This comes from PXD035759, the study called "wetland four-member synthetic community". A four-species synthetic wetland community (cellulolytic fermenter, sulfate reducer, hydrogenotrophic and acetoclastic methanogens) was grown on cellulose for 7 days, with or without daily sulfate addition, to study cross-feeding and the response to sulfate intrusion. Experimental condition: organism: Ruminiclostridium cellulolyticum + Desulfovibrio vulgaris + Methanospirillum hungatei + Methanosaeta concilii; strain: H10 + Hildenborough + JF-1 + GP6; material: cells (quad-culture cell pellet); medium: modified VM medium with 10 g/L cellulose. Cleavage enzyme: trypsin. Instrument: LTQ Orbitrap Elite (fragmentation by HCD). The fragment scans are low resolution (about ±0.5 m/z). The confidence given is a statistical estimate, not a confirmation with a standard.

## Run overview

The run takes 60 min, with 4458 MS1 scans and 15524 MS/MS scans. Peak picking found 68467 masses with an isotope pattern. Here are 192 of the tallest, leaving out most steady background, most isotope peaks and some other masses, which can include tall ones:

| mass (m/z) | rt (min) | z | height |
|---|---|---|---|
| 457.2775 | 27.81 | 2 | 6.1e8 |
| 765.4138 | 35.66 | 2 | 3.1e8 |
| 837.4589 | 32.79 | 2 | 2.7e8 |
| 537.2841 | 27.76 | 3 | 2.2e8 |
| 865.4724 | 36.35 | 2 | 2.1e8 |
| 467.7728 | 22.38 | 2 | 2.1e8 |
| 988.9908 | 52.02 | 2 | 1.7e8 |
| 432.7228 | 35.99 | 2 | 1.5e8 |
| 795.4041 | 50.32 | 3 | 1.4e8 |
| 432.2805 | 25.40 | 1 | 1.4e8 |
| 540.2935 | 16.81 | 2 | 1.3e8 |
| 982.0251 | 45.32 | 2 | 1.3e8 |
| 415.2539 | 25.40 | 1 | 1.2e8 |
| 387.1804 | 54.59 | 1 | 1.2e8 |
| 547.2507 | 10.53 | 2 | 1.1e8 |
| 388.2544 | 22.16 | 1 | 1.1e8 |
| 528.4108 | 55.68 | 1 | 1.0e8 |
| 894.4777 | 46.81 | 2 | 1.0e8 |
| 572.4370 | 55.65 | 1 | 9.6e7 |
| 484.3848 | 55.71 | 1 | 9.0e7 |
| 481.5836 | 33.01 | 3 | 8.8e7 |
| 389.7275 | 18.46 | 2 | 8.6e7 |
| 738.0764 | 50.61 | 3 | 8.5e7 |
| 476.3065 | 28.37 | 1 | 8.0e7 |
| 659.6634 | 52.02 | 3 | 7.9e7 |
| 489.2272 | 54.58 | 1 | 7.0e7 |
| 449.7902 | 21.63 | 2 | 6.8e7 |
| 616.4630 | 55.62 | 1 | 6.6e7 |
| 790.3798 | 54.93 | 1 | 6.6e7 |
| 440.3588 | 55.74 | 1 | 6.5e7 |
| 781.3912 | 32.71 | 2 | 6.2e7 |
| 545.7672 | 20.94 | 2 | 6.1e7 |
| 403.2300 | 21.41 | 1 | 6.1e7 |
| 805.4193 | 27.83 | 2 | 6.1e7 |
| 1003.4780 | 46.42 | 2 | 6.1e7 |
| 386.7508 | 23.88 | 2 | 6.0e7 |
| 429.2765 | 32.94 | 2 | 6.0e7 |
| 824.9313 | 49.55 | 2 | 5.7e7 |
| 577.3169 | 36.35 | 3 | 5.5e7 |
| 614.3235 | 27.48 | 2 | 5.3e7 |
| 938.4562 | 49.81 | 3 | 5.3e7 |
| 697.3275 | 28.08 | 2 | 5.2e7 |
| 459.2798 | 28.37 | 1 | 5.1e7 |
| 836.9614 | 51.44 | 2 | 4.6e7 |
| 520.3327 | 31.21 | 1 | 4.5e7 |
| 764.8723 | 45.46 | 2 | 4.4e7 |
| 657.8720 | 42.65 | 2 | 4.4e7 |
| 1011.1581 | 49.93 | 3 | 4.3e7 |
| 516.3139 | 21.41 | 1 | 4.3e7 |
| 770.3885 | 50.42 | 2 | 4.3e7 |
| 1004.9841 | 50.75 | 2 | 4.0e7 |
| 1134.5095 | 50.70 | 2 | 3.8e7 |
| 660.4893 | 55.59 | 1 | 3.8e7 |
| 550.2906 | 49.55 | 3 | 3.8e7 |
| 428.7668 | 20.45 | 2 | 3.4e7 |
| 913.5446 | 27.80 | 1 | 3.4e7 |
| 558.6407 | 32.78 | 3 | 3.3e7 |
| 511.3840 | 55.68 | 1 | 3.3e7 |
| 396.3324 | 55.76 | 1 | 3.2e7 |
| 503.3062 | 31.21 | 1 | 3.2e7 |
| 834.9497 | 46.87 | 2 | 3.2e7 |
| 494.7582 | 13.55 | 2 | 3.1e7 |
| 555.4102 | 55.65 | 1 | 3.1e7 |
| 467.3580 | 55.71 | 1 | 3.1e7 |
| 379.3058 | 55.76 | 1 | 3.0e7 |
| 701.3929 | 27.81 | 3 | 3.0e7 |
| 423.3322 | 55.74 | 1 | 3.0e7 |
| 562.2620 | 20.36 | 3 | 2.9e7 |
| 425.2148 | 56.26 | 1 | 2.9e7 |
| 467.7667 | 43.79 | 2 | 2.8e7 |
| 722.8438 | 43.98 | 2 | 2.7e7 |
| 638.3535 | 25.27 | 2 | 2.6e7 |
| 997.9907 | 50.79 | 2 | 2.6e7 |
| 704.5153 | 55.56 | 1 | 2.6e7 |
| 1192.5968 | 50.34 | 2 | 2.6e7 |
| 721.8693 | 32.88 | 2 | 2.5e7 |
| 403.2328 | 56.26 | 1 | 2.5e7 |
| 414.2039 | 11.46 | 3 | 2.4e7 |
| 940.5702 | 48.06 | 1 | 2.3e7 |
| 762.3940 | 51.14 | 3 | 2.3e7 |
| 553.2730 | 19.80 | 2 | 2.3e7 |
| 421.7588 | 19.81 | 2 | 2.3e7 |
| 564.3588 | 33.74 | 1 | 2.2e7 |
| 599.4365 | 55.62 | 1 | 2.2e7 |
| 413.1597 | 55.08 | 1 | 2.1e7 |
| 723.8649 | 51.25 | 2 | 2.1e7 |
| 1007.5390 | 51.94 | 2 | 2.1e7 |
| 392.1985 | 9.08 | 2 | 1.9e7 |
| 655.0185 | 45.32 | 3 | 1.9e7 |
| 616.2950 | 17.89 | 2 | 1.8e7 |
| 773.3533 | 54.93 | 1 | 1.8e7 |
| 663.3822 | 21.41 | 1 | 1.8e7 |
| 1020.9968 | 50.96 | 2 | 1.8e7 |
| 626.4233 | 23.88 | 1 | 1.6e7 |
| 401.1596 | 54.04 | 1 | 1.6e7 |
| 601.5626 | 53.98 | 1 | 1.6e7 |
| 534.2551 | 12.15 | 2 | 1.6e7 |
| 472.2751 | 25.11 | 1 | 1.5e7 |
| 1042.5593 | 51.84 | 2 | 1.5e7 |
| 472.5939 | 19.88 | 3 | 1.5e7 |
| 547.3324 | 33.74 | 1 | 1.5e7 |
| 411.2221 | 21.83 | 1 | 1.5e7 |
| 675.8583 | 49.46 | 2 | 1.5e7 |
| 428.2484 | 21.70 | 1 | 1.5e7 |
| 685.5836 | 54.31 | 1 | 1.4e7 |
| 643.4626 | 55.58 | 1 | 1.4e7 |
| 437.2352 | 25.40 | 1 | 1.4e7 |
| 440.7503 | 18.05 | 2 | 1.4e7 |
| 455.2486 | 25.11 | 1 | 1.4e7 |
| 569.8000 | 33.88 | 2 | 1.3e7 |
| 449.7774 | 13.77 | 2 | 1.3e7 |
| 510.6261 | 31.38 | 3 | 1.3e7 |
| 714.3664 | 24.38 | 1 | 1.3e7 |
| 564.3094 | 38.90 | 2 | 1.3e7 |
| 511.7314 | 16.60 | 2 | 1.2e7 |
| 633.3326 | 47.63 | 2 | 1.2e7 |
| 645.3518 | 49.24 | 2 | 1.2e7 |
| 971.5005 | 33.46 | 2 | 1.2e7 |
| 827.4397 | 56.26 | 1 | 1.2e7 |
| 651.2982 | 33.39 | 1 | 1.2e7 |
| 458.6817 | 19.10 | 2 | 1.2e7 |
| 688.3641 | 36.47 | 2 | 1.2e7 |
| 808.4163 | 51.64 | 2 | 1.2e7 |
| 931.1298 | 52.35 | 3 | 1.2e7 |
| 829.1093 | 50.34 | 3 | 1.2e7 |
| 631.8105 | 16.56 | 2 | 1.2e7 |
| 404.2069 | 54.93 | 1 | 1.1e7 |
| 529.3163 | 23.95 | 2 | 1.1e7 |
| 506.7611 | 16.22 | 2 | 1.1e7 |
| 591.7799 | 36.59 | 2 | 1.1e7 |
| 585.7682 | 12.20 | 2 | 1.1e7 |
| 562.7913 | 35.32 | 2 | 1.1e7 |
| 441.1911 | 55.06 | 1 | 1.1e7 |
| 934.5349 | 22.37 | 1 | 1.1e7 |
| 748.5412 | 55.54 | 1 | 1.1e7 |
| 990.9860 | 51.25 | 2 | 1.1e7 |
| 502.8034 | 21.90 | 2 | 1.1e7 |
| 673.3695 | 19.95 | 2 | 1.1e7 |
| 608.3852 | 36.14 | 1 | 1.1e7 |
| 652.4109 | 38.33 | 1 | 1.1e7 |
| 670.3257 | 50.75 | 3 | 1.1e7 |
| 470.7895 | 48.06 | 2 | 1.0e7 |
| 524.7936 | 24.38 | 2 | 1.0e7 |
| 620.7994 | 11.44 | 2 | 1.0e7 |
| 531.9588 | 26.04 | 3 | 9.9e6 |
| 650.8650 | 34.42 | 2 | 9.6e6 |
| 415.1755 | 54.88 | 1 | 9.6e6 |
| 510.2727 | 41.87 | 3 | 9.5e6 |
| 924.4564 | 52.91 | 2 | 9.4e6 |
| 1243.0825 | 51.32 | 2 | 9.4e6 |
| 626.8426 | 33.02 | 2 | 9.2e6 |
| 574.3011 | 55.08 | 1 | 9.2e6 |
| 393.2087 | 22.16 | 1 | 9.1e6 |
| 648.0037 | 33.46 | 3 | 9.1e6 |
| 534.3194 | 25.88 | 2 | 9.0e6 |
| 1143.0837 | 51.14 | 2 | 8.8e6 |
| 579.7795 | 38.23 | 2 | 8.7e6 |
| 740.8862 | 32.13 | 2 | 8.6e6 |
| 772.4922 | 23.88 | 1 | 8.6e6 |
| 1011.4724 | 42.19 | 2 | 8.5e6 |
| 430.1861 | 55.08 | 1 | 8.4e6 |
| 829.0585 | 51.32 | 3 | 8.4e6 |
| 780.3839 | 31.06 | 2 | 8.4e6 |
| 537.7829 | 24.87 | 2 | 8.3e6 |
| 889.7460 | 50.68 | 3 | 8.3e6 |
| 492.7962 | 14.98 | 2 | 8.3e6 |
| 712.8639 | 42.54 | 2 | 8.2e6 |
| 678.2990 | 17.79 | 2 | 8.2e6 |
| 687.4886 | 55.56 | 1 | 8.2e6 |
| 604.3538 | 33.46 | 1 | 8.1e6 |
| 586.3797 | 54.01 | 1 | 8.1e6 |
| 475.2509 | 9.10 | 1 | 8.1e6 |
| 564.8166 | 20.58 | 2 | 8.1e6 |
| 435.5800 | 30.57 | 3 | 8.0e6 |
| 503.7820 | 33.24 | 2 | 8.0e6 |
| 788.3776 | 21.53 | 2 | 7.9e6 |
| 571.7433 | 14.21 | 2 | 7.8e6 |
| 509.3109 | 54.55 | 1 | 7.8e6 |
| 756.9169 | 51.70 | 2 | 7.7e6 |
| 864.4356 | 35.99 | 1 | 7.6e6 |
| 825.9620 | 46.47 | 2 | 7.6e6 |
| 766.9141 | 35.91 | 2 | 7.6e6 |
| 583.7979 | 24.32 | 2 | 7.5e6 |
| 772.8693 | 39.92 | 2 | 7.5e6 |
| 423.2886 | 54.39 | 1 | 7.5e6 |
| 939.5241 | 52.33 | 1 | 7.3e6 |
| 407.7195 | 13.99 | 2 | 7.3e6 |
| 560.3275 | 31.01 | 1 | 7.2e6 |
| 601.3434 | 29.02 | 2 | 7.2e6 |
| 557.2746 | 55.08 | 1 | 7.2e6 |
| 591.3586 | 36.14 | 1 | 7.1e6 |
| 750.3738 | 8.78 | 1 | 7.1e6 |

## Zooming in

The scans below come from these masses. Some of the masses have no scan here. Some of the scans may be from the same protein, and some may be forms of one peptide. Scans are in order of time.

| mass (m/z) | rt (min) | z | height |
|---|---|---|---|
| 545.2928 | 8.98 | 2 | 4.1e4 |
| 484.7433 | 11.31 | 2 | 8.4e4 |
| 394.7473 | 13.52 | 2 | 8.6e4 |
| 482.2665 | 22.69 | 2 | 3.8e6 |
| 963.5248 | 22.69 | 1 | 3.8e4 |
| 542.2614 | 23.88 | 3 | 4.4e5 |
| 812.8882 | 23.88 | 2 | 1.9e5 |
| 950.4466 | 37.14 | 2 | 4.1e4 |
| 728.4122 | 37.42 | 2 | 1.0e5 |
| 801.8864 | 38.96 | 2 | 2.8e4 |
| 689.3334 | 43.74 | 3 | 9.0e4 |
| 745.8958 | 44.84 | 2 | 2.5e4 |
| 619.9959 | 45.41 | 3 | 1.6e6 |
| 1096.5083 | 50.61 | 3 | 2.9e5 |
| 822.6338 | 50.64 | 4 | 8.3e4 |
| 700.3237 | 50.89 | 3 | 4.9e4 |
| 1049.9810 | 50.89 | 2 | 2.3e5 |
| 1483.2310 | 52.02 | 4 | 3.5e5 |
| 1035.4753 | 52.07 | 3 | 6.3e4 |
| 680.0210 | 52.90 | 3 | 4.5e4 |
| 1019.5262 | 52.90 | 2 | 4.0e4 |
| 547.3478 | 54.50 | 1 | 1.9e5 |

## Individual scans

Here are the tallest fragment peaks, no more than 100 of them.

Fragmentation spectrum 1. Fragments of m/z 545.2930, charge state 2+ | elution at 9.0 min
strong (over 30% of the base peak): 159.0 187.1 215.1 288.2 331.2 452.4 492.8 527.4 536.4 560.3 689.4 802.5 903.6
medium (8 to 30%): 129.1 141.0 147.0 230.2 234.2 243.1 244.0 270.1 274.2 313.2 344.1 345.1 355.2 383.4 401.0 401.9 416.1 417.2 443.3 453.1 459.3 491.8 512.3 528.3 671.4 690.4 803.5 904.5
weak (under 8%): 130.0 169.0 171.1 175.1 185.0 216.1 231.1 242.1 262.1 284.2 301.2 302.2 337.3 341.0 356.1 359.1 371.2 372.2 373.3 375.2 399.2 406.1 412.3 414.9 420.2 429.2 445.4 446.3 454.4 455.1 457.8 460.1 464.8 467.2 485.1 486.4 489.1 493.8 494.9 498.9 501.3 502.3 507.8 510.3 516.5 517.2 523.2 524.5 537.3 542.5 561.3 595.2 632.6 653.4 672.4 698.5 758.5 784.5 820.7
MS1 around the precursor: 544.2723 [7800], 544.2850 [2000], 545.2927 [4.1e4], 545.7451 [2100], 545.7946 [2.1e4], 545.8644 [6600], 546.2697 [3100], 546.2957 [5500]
Matched peaks:
mz,ion
129.1,y1-H2O+
147.0,y1+
159.0,a2+
169.0,b2-H2O+
187.1,b2+
234.2,y2+
270.1,b3-H2O+
288.2,b3+
313.2,y3-H2O+
331.2,y3+
373.3,a4+
401.9,y7++
452.4,y8++
459.3,y4+
512.3,b5-H2O+
536.4,precursor-H2O++
560.3,y5+
561.3,y5+ isotope
689.4,y6+
690.4,y6+ isotope
784.5,y7-H2O+
802.5,y7+
803.5,y7+ isotope
903.6,y8+
904.5,y8+ isotope
Possible peptides:
* GETLETKPSK - secure
Protein: Riboflavin synthase (Ccel_2005, B8I3K9)

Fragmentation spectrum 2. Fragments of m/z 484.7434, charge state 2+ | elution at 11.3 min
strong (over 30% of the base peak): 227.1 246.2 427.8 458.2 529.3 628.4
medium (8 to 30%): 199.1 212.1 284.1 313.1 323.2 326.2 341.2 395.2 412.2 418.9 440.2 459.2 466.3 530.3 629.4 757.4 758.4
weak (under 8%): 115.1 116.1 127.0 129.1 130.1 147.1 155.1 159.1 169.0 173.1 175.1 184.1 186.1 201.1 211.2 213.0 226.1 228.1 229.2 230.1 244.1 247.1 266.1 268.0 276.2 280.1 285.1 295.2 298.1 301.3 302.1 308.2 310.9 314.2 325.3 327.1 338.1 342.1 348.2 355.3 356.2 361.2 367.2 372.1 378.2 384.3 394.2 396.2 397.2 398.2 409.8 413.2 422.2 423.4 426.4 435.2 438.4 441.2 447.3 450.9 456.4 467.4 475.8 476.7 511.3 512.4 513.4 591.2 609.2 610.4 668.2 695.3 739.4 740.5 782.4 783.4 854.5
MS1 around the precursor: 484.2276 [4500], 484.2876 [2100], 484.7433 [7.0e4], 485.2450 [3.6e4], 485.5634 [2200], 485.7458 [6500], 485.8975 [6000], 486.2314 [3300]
Matched peaks:
mz,ion
115.1,b2+
175.1,y1+
212.1,b3+
246.2,y2+
313.1,a4+
323.2,b4-H2O+
341.2,b4+
361.2,y3+
412.2,a5+
418.9,y8-H2O++
422.2,b5-H2O+
427.8,y8++
440.2,b5+
458.2,y4+
459.2,y4+ isotope
529.3,y5+
530.3,y5+ isotope
628.4,y6+
629.4,y6+ isotope
695.3,a8+
739.4,y7-H2O+
757.4,y7+
758.4,y7+ isotope
854.5,y8+
Possible peptides:
* GGPEVAPDAR - secure
Protein: Peptidase S74 domain-containing protein (Ccel_1517, B8I243)

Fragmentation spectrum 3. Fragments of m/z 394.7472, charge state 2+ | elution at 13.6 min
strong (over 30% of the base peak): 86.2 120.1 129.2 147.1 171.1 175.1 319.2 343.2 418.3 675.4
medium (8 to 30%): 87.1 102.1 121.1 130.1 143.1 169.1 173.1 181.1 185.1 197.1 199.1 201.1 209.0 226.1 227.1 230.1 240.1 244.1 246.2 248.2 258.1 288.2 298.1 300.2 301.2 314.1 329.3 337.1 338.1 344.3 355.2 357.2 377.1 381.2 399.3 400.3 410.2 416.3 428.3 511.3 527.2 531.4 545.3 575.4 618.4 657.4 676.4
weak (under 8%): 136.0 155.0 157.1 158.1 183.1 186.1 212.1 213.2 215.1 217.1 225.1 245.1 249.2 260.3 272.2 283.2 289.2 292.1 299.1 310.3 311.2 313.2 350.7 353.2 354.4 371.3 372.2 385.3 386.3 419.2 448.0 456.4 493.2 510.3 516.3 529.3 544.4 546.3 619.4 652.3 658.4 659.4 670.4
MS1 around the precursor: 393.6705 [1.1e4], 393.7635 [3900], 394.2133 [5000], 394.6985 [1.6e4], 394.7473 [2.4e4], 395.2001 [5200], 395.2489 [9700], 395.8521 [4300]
Matched peaks:
mz,ion
129.2,y1-H2O+
143.1,a2+
147.1,y1+
171.1,b2+
230.1,a3+ or y2-H2O+
240.1,b3-H2O+
248.2,y2+
258.1,b3+
319.2,y3+
353.2,b4-H2O+
371.3,b4+
418.3,y4+
419.2,y4+ isotope
531.4,y5+
618.4,y6+
619.4,y6+ isotope
657.4,y7-H2O+
675.4,y7+
676.4,y7+ isotope
Possible peptides:
* IGSIVATK - secure
Protein: D-3-phosphoglycerate dehydrogenase (Ccel_1189, B8I0H1)

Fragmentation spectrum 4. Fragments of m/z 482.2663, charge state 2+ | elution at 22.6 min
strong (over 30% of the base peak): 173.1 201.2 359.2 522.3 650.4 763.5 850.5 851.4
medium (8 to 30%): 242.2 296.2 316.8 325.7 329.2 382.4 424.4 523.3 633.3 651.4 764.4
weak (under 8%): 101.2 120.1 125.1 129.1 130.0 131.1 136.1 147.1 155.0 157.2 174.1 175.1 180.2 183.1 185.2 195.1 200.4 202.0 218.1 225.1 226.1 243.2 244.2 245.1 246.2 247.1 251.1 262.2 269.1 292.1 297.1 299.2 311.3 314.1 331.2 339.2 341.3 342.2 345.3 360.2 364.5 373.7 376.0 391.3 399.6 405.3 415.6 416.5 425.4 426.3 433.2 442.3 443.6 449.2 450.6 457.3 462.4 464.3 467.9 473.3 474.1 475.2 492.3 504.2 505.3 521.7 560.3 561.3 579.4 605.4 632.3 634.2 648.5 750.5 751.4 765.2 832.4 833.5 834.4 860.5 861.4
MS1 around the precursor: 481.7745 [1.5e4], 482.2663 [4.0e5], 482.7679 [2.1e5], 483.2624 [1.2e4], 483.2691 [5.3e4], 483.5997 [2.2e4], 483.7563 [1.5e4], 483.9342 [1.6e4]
Matched peaks:
mz,ion
136.1,immonium Y
157.2,y1-H2O+
173.1,a2+
175.1,y1+
183.1,b2-H2O+
201.2,b2+
245.1,y2-NH3+
262.2,y2+
296.2,b3-H2O+
316.8,y5-H2O++
325.7,y5++
341.3,y3-H2O+
342.2,y3-NH3+
359.2,y3+
360.2,y3+ isotope
382.4,y6++
424.4,b4-H2O+
442.3,b4+
505.3,y4-NH3+
522.3,y4+
523.3,y4+ isotope
605.4,b5+
632.3,y5-H2O+
633.3,y5-NH3+
634.2,y5-NH3+ isotope
650.4,y5+
651.4,y5+ isotope
763.5,y6+
764.4,y6+ isotope
832.4,y7-H2O+
833.5,y7-NH3+
834.4,y7-NH3+ isotope
850.5,y7+
851.4,y7+ isotope
Possible peptides:
* ISIQYPSR - secure
Protein: GHMP kinase N-terminal domain-containing protein (Ccel_1041, B8I9E3)

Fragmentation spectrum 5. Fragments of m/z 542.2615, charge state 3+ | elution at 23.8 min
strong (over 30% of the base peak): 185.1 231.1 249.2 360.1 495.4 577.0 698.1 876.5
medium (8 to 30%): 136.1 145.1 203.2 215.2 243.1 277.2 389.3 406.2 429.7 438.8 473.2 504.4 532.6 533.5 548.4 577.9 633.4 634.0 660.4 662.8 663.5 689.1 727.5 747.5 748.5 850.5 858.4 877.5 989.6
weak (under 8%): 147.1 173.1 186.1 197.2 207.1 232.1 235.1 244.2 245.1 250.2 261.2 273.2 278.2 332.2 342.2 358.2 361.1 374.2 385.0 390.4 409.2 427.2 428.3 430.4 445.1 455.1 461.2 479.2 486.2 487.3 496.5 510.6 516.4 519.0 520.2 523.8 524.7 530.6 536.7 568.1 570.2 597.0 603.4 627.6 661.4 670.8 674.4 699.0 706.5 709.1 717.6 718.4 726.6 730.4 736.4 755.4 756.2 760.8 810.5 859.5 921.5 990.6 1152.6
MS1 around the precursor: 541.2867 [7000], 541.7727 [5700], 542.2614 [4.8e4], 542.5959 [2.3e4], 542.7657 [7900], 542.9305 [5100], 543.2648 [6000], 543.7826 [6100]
Matched peaks:
mz,ion
136.1,immonium Y
147.1,y1+
203.2,a2+
231.1,b2+
243.1,y2-H2O+
261.2,y2+
332.2,a3+
342.2,b3-H2O+
360.1,b3+
361.1,b3+ isotope
374.2,y7++
389.3,y3+
390.4,y3+ isotope
438.8,y8++
473.2,b4+
495.4,y9++
504.4,y4+
577.0,y10++
603.4,y5+
633.4,y11++
660.4,y6+
661.4,y6+ isotope
689.1,y12-H2O++
698.1,y12++
747.5,y7+
748.5,y7+ isotope
755.4,y13++
858.4,y8-H2O+
876.5,y8+
877.5,y8+ isotope
989.6,y9+
990.6,y9+ isotope
1152.6,y10+
Possible peptides:
* DDEIYIESGVDKNK - secure
Protein: Preprotein translocase, YajC subunit (Ccel_0531, B8I6M1)

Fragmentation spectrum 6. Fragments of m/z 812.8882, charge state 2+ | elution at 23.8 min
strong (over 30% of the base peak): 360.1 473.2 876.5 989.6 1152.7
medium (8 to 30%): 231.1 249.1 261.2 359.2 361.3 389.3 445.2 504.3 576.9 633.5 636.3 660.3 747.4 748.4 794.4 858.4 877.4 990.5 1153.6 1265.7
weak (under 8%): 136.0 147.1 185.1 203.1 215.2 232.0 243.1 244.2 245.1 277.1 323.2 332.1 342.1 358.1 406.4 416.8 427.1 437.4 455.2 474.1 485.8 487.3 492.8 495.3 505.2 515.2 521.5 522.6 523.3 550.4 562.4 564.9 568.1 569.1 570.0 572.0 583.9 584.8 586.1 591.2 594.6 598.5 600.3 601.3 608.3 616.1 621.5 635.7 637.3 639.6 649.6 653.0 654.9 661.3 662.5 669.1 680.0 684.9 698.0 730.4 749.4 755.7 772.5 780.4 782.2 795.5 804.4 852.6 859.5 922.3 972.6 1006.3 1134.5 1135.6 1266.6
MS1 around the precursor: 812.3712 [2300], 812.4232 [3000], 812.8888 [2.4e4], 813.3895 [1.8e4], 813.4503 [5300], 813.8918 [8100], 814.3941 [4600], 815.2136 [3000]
The same neutral mass as scan 5, in a different charge state and at about the same time. Recurring here: that scan's y4+, y6+, y7+, y8+, y9+, y10+, y10++ and y11++.
Matched peaks:
mz,ion
147.1,y1+
203.1,a2+
231.1,b2+
243.1,y2-H2O+
261.2,y2+
332.1,a3+
342.1,b3-H2O+
360.1,b3+
361.3,b3+ isotope
389.3,y3+
445.2,a4+
455.2,b4-H2O+
473.2,b4+
474.1,b4+ isotope
487.3,y4-NH3+
504.3,y4+
505.2,y4+ isotope
576.9,y10++
608.3,a5+
633.5,y11++
636.3,b5+
637.3,b5+ isotope
660.3,y6+
661.3,y6+ isotope
730.4,y7-NH3+
747.4,y7+
748.4,y7+ isotope
749.4,b6+
858.4,y8-H2O+
876.5,y8+
877.4,y8+ isotope
972.6,y9-NH3+
989.6,y9+
990.5,y9+ isotope
1134.5,y10-H2O+
1152.7,y10+
1153.6,y10+ isotope
1265.7,y11+
1266.6,y11+ isotope
Possible peptides:
* DDEIYIESGVDKNK - secure
Protein: Preprotein translocase, YajC subunit (Ccel_0531, B8I6M1)

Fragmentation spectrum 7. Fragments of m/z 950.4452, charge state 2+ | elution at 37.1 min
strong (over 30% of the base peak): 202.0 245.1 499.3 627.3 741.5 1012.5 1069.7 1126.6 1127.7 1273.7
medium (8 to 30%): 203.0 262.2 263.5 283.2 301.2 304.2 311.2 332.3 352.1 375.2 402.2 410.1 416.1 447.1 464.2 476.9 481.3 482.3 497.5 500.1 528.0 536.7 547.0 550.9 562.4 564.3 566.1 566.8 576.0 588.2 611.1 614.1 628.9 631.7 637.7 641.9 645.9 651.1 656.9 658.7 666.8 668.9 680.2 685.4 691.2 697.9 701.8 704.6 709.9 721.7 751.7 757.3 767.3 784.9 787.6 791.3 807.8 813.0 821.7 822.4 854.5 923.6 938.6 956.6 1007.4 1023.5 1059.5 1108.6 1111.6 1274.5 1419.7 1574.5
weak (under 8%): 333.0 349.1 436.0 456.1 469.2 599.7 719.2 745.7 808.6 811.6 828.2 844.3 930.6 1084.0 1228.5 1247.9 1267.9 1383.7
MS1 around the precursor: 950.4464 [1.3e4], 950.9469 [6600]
Matched peaks:
mz,ion
202.0,b2+
283.2,y3-H2O+
301.2,y3+
332.3,b3-NH3+
349.1,b3+
402.2,y4+
436.0,a4+
447.1,b4-NH3+
464.2,b4+
481.3,y5-H2O+
482.3,y5-NH3+
499.3,y5+
627.3,b5+ or y6+
637.7,y13++
719.2,y14++
741.5,y7+
757.3,b6-NH3+
854.5,y8+
1012.5,y10+
1069.7,y11+
1108.6,y12-H2O+
1126.6,y12+
1127.7,y12+ isotope
1273.7,y13+
1383.7,b13-H2O+
Possible peptides:
* SNFDYFGGGTINQPTGPK - secure
Protein: Alkaline phosphatase (Ccel_0930, B8I8R3)

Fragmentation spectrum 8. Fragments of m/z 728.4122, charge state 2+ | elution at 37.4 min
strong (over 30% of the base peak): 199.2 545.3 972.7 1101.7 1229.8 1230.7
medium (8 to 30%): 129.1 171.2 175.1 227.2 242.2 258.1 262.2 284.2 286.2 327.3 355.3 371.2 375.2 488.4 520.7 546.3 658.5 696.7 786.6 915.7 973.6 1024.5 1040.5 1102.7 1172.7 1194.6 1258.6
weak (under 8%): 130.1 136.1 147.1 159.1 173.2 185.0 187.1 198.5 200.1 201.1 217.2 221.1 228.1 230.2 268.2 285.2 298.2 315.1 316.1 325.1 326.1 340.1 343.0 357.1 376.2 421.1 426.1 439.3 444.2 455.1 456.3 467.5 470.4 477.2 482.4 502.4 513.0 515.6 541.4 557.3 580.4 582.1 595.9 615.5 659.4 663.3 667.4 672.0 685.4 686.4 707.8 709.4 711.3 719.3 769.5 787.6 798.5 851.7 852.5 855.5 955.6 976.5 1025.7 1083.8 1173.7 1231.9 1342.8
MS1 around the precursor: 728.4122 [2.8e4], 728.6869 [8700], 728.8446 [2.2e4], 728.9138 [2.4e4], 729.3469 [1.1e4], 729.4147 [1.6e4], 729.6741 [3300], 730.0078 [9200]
Matched peaks:
mz,ion
175.1,y1+
199.2,a2+
227.2,b2+
262.2,y2+
284.2,b3+
327.3,a4+
355.3,b4+
375.2,y3+
376.2,y3+ isotope
456.3,a5+
470.4,y4-H2O+
488.4,y4+
541.4,b6+
545.3,y5+
546.3,y5+ isotope
658.5,y6+
659.4,y6+ isotope
672.0,y13++
769.5,y7-NH3+
786.6,y7+
787.6,y7+ isotope
798.5,b8+
915.7,y8+
955.6,y9-NH3+
972.7,y9+
973.6,y9+ isotope
1101.7,y10+
1102.7,y10+ isotope
1172.7,y11+
1173.7,y11+ isotope
1194.6,b12+
1229.8,y12+
1230.7,y12+ isotope
1342.8,y13+
Possible peptides:
* LIGAEGEQLGIISR - secure
Protein: Translation initiation factor IF-3 (infC, Q728R6, Nitratidesulfovibrio vulgaris)

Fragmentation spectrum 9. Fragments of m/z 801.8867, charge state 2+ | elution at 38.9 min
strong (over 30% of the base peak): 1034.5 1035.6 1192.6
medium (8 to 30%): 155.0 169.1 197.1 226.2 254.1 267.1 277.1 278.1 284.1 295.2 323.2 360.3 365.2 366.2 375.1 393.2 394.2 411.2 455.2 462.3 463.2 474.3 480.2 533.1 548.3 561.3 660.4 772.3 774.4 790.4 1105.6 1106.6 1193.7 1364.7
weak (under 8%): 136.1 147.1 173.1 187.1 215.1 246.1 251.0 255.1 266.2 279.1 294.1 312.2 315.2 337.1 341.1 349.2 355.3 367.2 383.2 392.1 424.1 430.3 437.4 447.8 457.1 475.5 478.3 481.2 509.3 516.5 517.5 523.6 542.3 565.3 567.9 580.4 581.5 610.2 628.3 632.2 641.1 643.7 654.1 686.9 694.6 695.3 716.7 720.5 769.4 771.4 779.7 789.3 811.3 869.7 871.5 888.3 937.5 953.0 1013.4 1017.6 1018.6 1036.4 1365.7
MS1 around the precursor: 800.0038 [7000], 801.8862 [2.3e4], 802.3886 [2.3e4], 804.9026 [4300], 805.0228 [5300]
Matched peaks: none
Possible peptides: unidentified

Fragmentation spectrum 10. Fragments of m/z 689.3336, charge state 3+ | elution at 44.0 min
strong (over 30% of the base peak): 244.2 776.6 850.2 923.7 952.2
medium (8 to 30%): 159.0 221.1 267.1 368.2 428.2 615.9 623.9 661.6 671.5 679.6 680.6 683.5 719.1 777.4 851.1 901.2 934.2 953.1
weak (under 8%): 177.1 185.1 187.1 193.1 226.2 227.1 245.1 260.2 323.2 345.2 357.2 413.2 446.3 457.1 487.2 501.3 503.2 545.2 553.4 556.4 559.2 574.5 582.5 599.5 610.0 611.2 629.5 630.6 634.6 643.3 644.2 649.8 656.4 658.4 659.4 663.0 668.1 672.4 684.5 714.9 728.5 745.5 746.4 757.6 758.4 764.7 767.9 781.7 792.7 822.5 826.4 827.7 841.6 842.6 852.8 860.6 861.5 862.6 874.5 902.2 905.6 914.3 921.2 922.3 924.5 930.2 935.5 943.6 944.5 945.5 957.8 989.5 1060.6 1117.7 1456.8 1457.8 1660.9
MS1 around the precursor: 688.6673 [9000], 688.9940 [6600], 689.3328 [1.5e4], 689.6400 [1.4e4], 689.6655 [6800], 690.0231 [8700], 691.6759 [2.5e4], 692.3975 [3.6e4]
Matched peaks:
mz,ion
193.1,a2+
221.1,b2+
226.2,y2-H2O+
244.2,y2+
345.2,y3+
368.2,b3+
428.2,y4-H2O+
446.3,y4+
658.4,y6+
661.6,y11++
683.5,precursor-H2O+++
719.1,y12++
776.6,y13++
850.2,y14++
923.7,y15++
952.2,y16++
Possible peptides:
* YGFFDDTNREYVITTPK - secure
Protein: Glycosyltransferase 36 (Ccel_2109, B8I421)

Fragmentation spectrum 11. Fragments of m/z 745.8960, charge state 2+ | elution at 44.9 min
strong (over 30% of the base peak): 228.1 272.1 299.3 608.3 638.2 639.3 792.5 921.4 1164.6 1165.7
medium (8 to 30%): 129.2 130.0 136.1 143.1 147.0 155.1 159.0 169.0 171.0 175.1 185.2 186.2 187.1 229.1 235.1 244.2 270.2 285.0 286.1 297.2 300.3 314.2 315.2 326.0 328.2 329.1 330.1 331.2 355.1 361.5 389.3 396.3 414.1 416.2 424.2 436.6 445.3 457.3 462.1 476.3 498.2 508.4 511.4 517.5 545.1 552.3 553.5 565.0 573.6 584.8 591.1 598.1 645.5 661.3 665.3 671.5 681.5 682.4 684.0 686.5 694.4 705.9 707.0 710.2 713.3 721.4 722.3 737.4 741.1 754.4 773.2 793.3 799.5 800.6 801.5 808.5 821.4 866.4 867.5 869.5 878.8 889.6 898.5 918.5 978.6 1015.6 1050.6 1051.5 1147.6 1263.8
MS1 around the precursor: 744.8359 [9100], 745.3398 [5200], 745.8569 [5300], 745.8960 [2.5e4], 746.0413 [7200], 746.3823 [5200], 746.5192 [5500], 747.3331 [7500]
Matched peaks:
mz,ion
136.1,immonium Y
147.0,y1+
228.1,b3+
299.3,a4+
331.2,y3+
424.2,b5-NH3+
445.3,y4+
552.3,b6-H2O+
608.3,y5+
721.4,y6+
792.5,y7+
793.3,y7+ isotope
921.4,y8+
1050.6,y9+
1051.5,y9+ isotope
1147.6,y10-NH3+
1164.6,y10+
1165.7,y10+ isotope
Possible peptides:
* GGLVNEEALYNAIK - secure
Protein: D-3-phosphoglycerate dehydrogenase (Ccel_1189, B8I0H1)

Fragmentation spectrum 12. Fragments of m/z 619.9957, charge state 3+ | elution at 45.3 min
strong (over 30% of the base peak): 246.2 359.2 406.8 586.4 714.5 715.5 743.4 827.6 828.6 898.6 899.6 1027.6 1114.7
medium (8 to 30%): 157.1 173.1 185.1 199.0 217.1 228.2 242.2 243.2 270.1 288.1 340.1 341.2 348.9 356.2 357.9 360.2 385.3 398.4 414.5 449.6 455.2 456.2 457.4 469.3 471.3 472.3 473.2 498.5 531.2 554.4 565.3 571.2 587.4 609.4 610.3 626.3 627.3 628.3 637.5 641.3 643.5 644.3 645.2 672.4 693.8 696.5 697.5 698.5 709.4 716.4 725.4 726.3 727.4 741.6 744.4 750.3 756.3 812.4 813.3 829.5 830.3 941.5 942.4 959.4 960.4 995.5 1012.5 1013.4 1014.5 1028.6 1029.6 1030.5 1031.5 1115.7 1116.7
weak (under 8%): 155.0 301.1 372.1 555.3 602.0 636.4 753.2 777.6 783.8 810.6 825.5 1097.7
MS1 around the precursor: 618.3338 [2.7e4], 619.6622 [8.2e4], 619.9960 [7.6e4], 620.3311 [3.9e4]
Matched peaks: none
Possible peptides: not identified

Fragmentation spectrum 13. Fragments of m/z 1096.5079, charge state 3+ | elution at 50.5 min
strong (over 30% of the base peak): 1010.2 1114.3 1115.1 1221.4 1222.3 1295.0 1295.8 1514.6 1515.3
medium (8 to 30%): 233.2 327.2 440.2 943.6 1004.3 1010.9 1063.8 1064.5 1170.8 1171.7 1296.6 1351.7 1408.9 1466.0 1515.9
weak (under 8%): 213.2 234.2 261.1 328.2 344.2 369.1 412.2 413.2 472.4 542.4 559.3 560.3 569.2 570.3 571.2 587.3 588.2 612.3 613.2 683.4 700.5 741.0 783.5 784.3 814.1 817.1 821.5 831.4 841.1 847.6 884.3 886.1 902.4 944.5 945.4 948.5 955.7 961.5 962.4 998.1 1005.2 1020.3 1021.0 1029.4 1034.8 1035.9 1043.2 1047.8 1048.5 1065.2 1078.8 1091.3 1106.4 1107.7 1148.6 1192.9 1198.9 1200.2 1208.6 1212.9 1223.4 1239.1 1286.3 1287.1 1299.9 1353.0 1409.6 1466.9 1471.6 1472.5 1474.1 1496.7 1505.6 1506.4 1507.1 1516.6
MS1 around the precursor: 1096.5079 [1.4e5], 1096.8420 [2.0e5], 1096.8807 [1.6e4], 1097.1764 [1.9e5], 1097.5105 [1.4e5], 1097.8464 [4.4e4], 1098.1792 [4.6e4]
Matched peaks:
mz,ion
233.2,a2+
261.1,b2+
569.2,b5-H2O+
570.3,b5-NH3+
587.3,b5+
588.2,b5+ isotope
612.3,y5+
613.2,y5+ isotope
700.5,b6+
841.1,y14++
847.6,b7+
943.6,y8+
944.5,y8+ isotope
948.5,b8+
1010.2,y26+++
1010.9,y17-H2O++
1063.8,y18++
1106.4,y9+
1114.3,y19++
1170.8,y20++
1221.4,y21++ or b21++
1295.0,y22++
1466.0,y25++
1514.6,y26++
Possible peptides:
* FLPDNLFTLTSENDSDRDTYPAYPENPR - secure
Protein: Uncharacterized protein (Ccel_1397, B8I1F3)

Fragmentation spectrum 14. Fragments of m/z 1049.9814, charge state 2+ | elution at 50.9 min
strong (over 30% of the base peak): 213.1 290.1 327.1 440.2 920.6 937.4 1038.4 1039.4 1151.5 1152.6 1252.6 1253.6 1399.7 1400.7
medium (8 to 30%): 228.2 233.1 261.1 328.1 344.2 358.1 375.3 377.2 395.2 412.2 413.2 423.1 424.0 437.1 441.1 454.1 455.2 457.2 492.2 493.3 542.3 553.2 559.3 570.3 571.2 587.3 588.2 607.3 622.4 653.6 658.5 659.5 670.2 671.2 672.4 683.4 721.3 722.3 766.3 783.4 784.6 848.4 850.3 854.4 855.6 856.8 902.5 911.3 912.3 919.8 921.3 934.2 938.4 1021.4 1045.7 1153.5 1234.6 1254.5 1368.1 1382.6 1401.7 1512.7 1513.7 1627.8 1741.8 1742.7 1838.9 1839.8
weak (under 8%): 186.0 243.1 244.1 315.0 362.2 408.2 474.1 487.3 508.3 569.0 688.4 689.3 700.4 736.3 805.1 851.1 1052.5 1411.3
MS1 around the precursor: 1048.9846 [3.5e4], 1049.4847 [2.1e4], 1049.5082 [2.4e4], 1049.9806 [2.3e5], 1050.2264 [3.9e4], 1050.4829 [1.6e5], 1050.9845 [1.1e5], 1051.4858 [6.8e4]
Against scan 13, the neutral mass is about 1188.55 Da lighter. Recurring here: scan 13's b2+, b5+ and b6+.
Matched peaks:
mz,ion
233.1,a2+
243.1,b2-H2O+
261.1,b2+
290.1,y2+
358.1,b3+
474.1,y4-H2O+
492.2,y4+
493.3,y4+ isotope
559.3,a5+
570.3,b5-NH3+
571.2,b5-NH3+ isotope
587.3,b5+
607.3,y5+
683.4,b6-NH3+
700.4,b6+
721.3,y6+
805.1,y14-H2O++
850.3,y7+
937.4,y8+
938.4,y8+ isotope
1021.4,y9-NH3+
1038.4,y9+
1039.4,y9+ isotope
1151.5,y10+
1152.6,y10+ isotope
1252.6,y11+
1253.6,y11+ isotope
1382.6,y12-NH3+
1399.7,y12+
1400.7,y12+ isotope
1512.7,y13+
1513.7,y13+ isotope
1741.8,y15+
1742.7,y15+ isotope
1838.9,y16+
1839.8,y16+ isotope
Possible peptides:
* FLPDNLFTLTSENDSDRD - secure
Protein: Uncharacterized protein (Ccel_1397, B8I1F3)

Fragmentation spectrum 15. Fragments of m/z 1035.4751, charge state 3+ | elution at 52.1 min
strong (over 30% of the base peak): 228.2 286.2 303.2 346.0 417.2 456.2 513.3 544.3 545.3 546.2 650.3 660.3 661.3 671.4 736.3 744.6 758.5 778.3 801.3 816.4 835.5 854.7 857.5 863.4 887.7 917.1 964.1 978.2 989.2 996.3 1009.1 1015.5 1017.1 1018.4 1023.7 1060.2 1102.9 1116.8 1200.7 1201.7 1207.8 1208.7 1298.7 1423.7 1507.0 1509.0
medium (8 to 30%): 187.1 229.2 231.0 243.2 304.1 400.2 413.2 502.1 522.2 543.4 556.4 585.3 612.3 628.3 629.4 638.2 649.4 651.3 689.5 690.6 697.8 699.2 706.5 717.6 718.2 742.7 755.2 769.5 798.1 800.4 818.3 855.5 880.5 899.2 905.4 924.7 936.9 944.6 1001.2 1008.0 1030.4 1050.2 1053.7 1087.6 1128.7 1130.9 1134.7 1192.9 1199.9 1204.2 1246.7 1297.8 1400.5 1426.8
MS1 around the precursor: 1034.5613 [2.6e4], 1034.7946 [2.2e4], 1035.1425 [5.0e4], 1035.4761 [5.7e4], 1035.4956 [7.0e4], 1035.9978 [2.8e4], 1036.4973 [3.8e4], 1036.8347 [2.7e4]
Matched peaks: none
Possible peptides: no peptide assigned

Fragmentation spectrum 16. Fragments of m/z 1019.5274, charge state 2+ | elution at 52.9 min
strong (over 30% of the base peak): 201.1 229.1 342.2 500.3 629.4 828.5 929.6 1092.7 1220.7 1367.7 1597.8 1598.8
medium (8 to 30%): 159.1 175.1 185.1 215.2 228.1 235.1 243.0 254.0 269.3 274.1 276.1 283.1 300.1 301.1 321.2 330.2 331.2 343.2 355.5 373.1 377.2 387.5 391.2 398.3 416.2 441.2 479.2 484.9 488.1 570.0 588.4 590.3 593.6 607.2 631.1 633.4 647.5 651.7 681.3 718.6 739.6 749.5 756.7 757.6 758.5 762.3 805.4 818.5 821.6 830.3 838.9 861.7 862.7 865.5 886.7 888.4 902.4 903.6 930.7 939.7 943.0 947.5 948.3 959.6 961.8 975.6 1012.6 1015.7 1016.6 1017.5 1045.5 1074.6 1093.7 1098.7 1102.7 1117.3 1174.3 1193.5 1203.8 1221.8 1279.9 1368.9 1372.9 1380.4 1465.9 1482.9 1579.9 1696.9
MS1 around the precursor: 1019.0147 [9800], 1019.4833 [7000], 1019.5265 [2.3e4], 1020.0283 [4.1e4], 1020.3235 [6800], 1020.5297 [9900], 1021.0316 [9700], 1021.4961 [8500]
Matched peaks:
mz,ion
175.1,y1+
201.1,a2+
229.1,b2+
274.1,y2+
342.2,b3+
441.2,b4+
500.3,y4+
629.4,y5+
757.6,y6+
758.5,y6+ isotope
818.5,b7+
828.5,y7+
929.6,y8+
930.7,y8+ isotope
1074.6,y9-H2O+
1092.7,y9+
1093.7,y9+ isotope
1193.5,b10-NH3+
1220.7,y10+
1221.8,y10+ isotope
1367.7,y11+
1482.9,y12+
1597.8,y13+
1598.8,y13+ isotope
1696.9,y14+
Possible peptides:
* DILVDDFQYTAQELLVR - secure
Protein: DUF1573 domain-containing protein (Ccel_0339, B8I5Q8)

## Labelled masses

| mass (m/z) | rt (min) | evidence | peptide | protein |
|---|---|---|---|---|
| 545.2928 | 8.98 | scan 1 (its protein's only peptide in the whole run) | GETLETKPSK | Riboflavin synthase (B8I3K9) (rests on one peptide) |
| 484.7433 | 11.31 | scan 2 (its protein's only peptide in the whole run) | GGPEVAPDAR | Peptidase S74 domain-containing protein (B8I243) (rests on one peptide) |
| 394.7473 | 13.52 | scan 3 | IGSIVATK | D-3-phosphoglycerate dehydrogenase (B8I0H1) |
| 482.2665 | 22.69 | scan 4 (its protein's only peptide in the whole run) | ISIQYPSR | GHMP kinase N-terminal domain-containing protein (B8I9E3) (rests on one peptide) |
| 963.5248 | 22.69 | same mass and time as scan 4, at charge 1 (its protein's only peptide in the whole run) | ISIQYPSR | GHMP kinase N-terminal domain-containing protein (B8I9E3) (rests on one peptide) |
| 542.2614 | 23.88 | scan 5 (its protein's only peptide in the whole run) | DDEIYIESGVDKNK | Preprotein translocase, YajC subunit (B8I6M1) (rests on one peptide) |
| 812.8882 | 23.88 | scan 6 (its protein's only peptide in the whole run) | DDEIYIESGVDKNK | Preprotein translocase, YajC subunit (B8I6M1) (rests on one peptide) |
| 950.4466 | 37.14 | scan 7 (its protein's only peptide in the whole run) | SNFDYFGGGTINQPTGPK | Alkaline phosphatase (B8I8R3) (rests on one peptide) |
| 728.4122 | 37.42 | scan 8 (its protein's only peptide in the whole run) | LIGAEGEQLGIISR | infC (rests on one peptide) |
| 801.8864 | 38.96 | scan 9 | not assigned | - |
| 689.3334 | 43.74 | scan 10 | YGFFDDTNREYVITTPK | Glycosyltransferase 36 (B8I421) |
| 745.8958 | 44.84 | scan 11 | GGLVNEEALYNAIK | D-3-phosphoglycerate dehydrogenase (B8I0H1) |
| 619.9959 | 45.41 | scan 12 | not assigned | - |
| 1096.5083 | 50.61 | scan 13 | FLPDNLFTLTSENDSDRDTYPAYPENPR | Uncharacterized protein (B8I1F3) |
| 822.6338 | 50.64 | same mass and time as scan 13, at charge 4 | FLPDNLFTLTSENDSDRDTYPAYPENPR | Uncharacterized protein (B8I1F3) |
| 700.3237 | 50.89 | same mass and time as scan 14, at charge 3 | FLPDNLFTLTSENDSDRD | Uncharacterized protein (B8I1F3) |
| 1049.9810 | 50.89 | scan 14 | FLPDNLFTLTSENDSDRD | Uncharacterized protein (B8I1F3) |
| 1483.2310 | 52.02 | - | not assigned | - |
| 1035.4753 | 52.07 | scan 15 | not assigned | - |
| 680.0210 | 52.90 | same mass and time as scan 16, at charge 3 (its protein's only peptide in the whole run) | DILVDDFQYTAQELLVR | DUF1573 domain-containing protein (B8I5Q8) (rests on one peptide) |
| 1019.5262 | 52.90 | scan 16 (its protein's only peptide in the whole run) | DILVDDFQYTAQELLVR | DUF1573 domain-containing protein (B8I5Q8) (rests on one peptide) |
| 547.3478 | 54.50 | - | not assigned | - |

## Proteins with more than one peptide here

- Scans 3 and 11: 2 peptides of D-3-phosphoglycerate dehydrogenase (Ccel_1189, B8I0H1). These scans cover residues 151-158 and 233-246 of its 535 residues.
- Scans 13 and 14: 2 peptides of Uncharacterized protein (Ccel_1397, B8I1F3). These scans cover residues 71-98 of its 207 residues.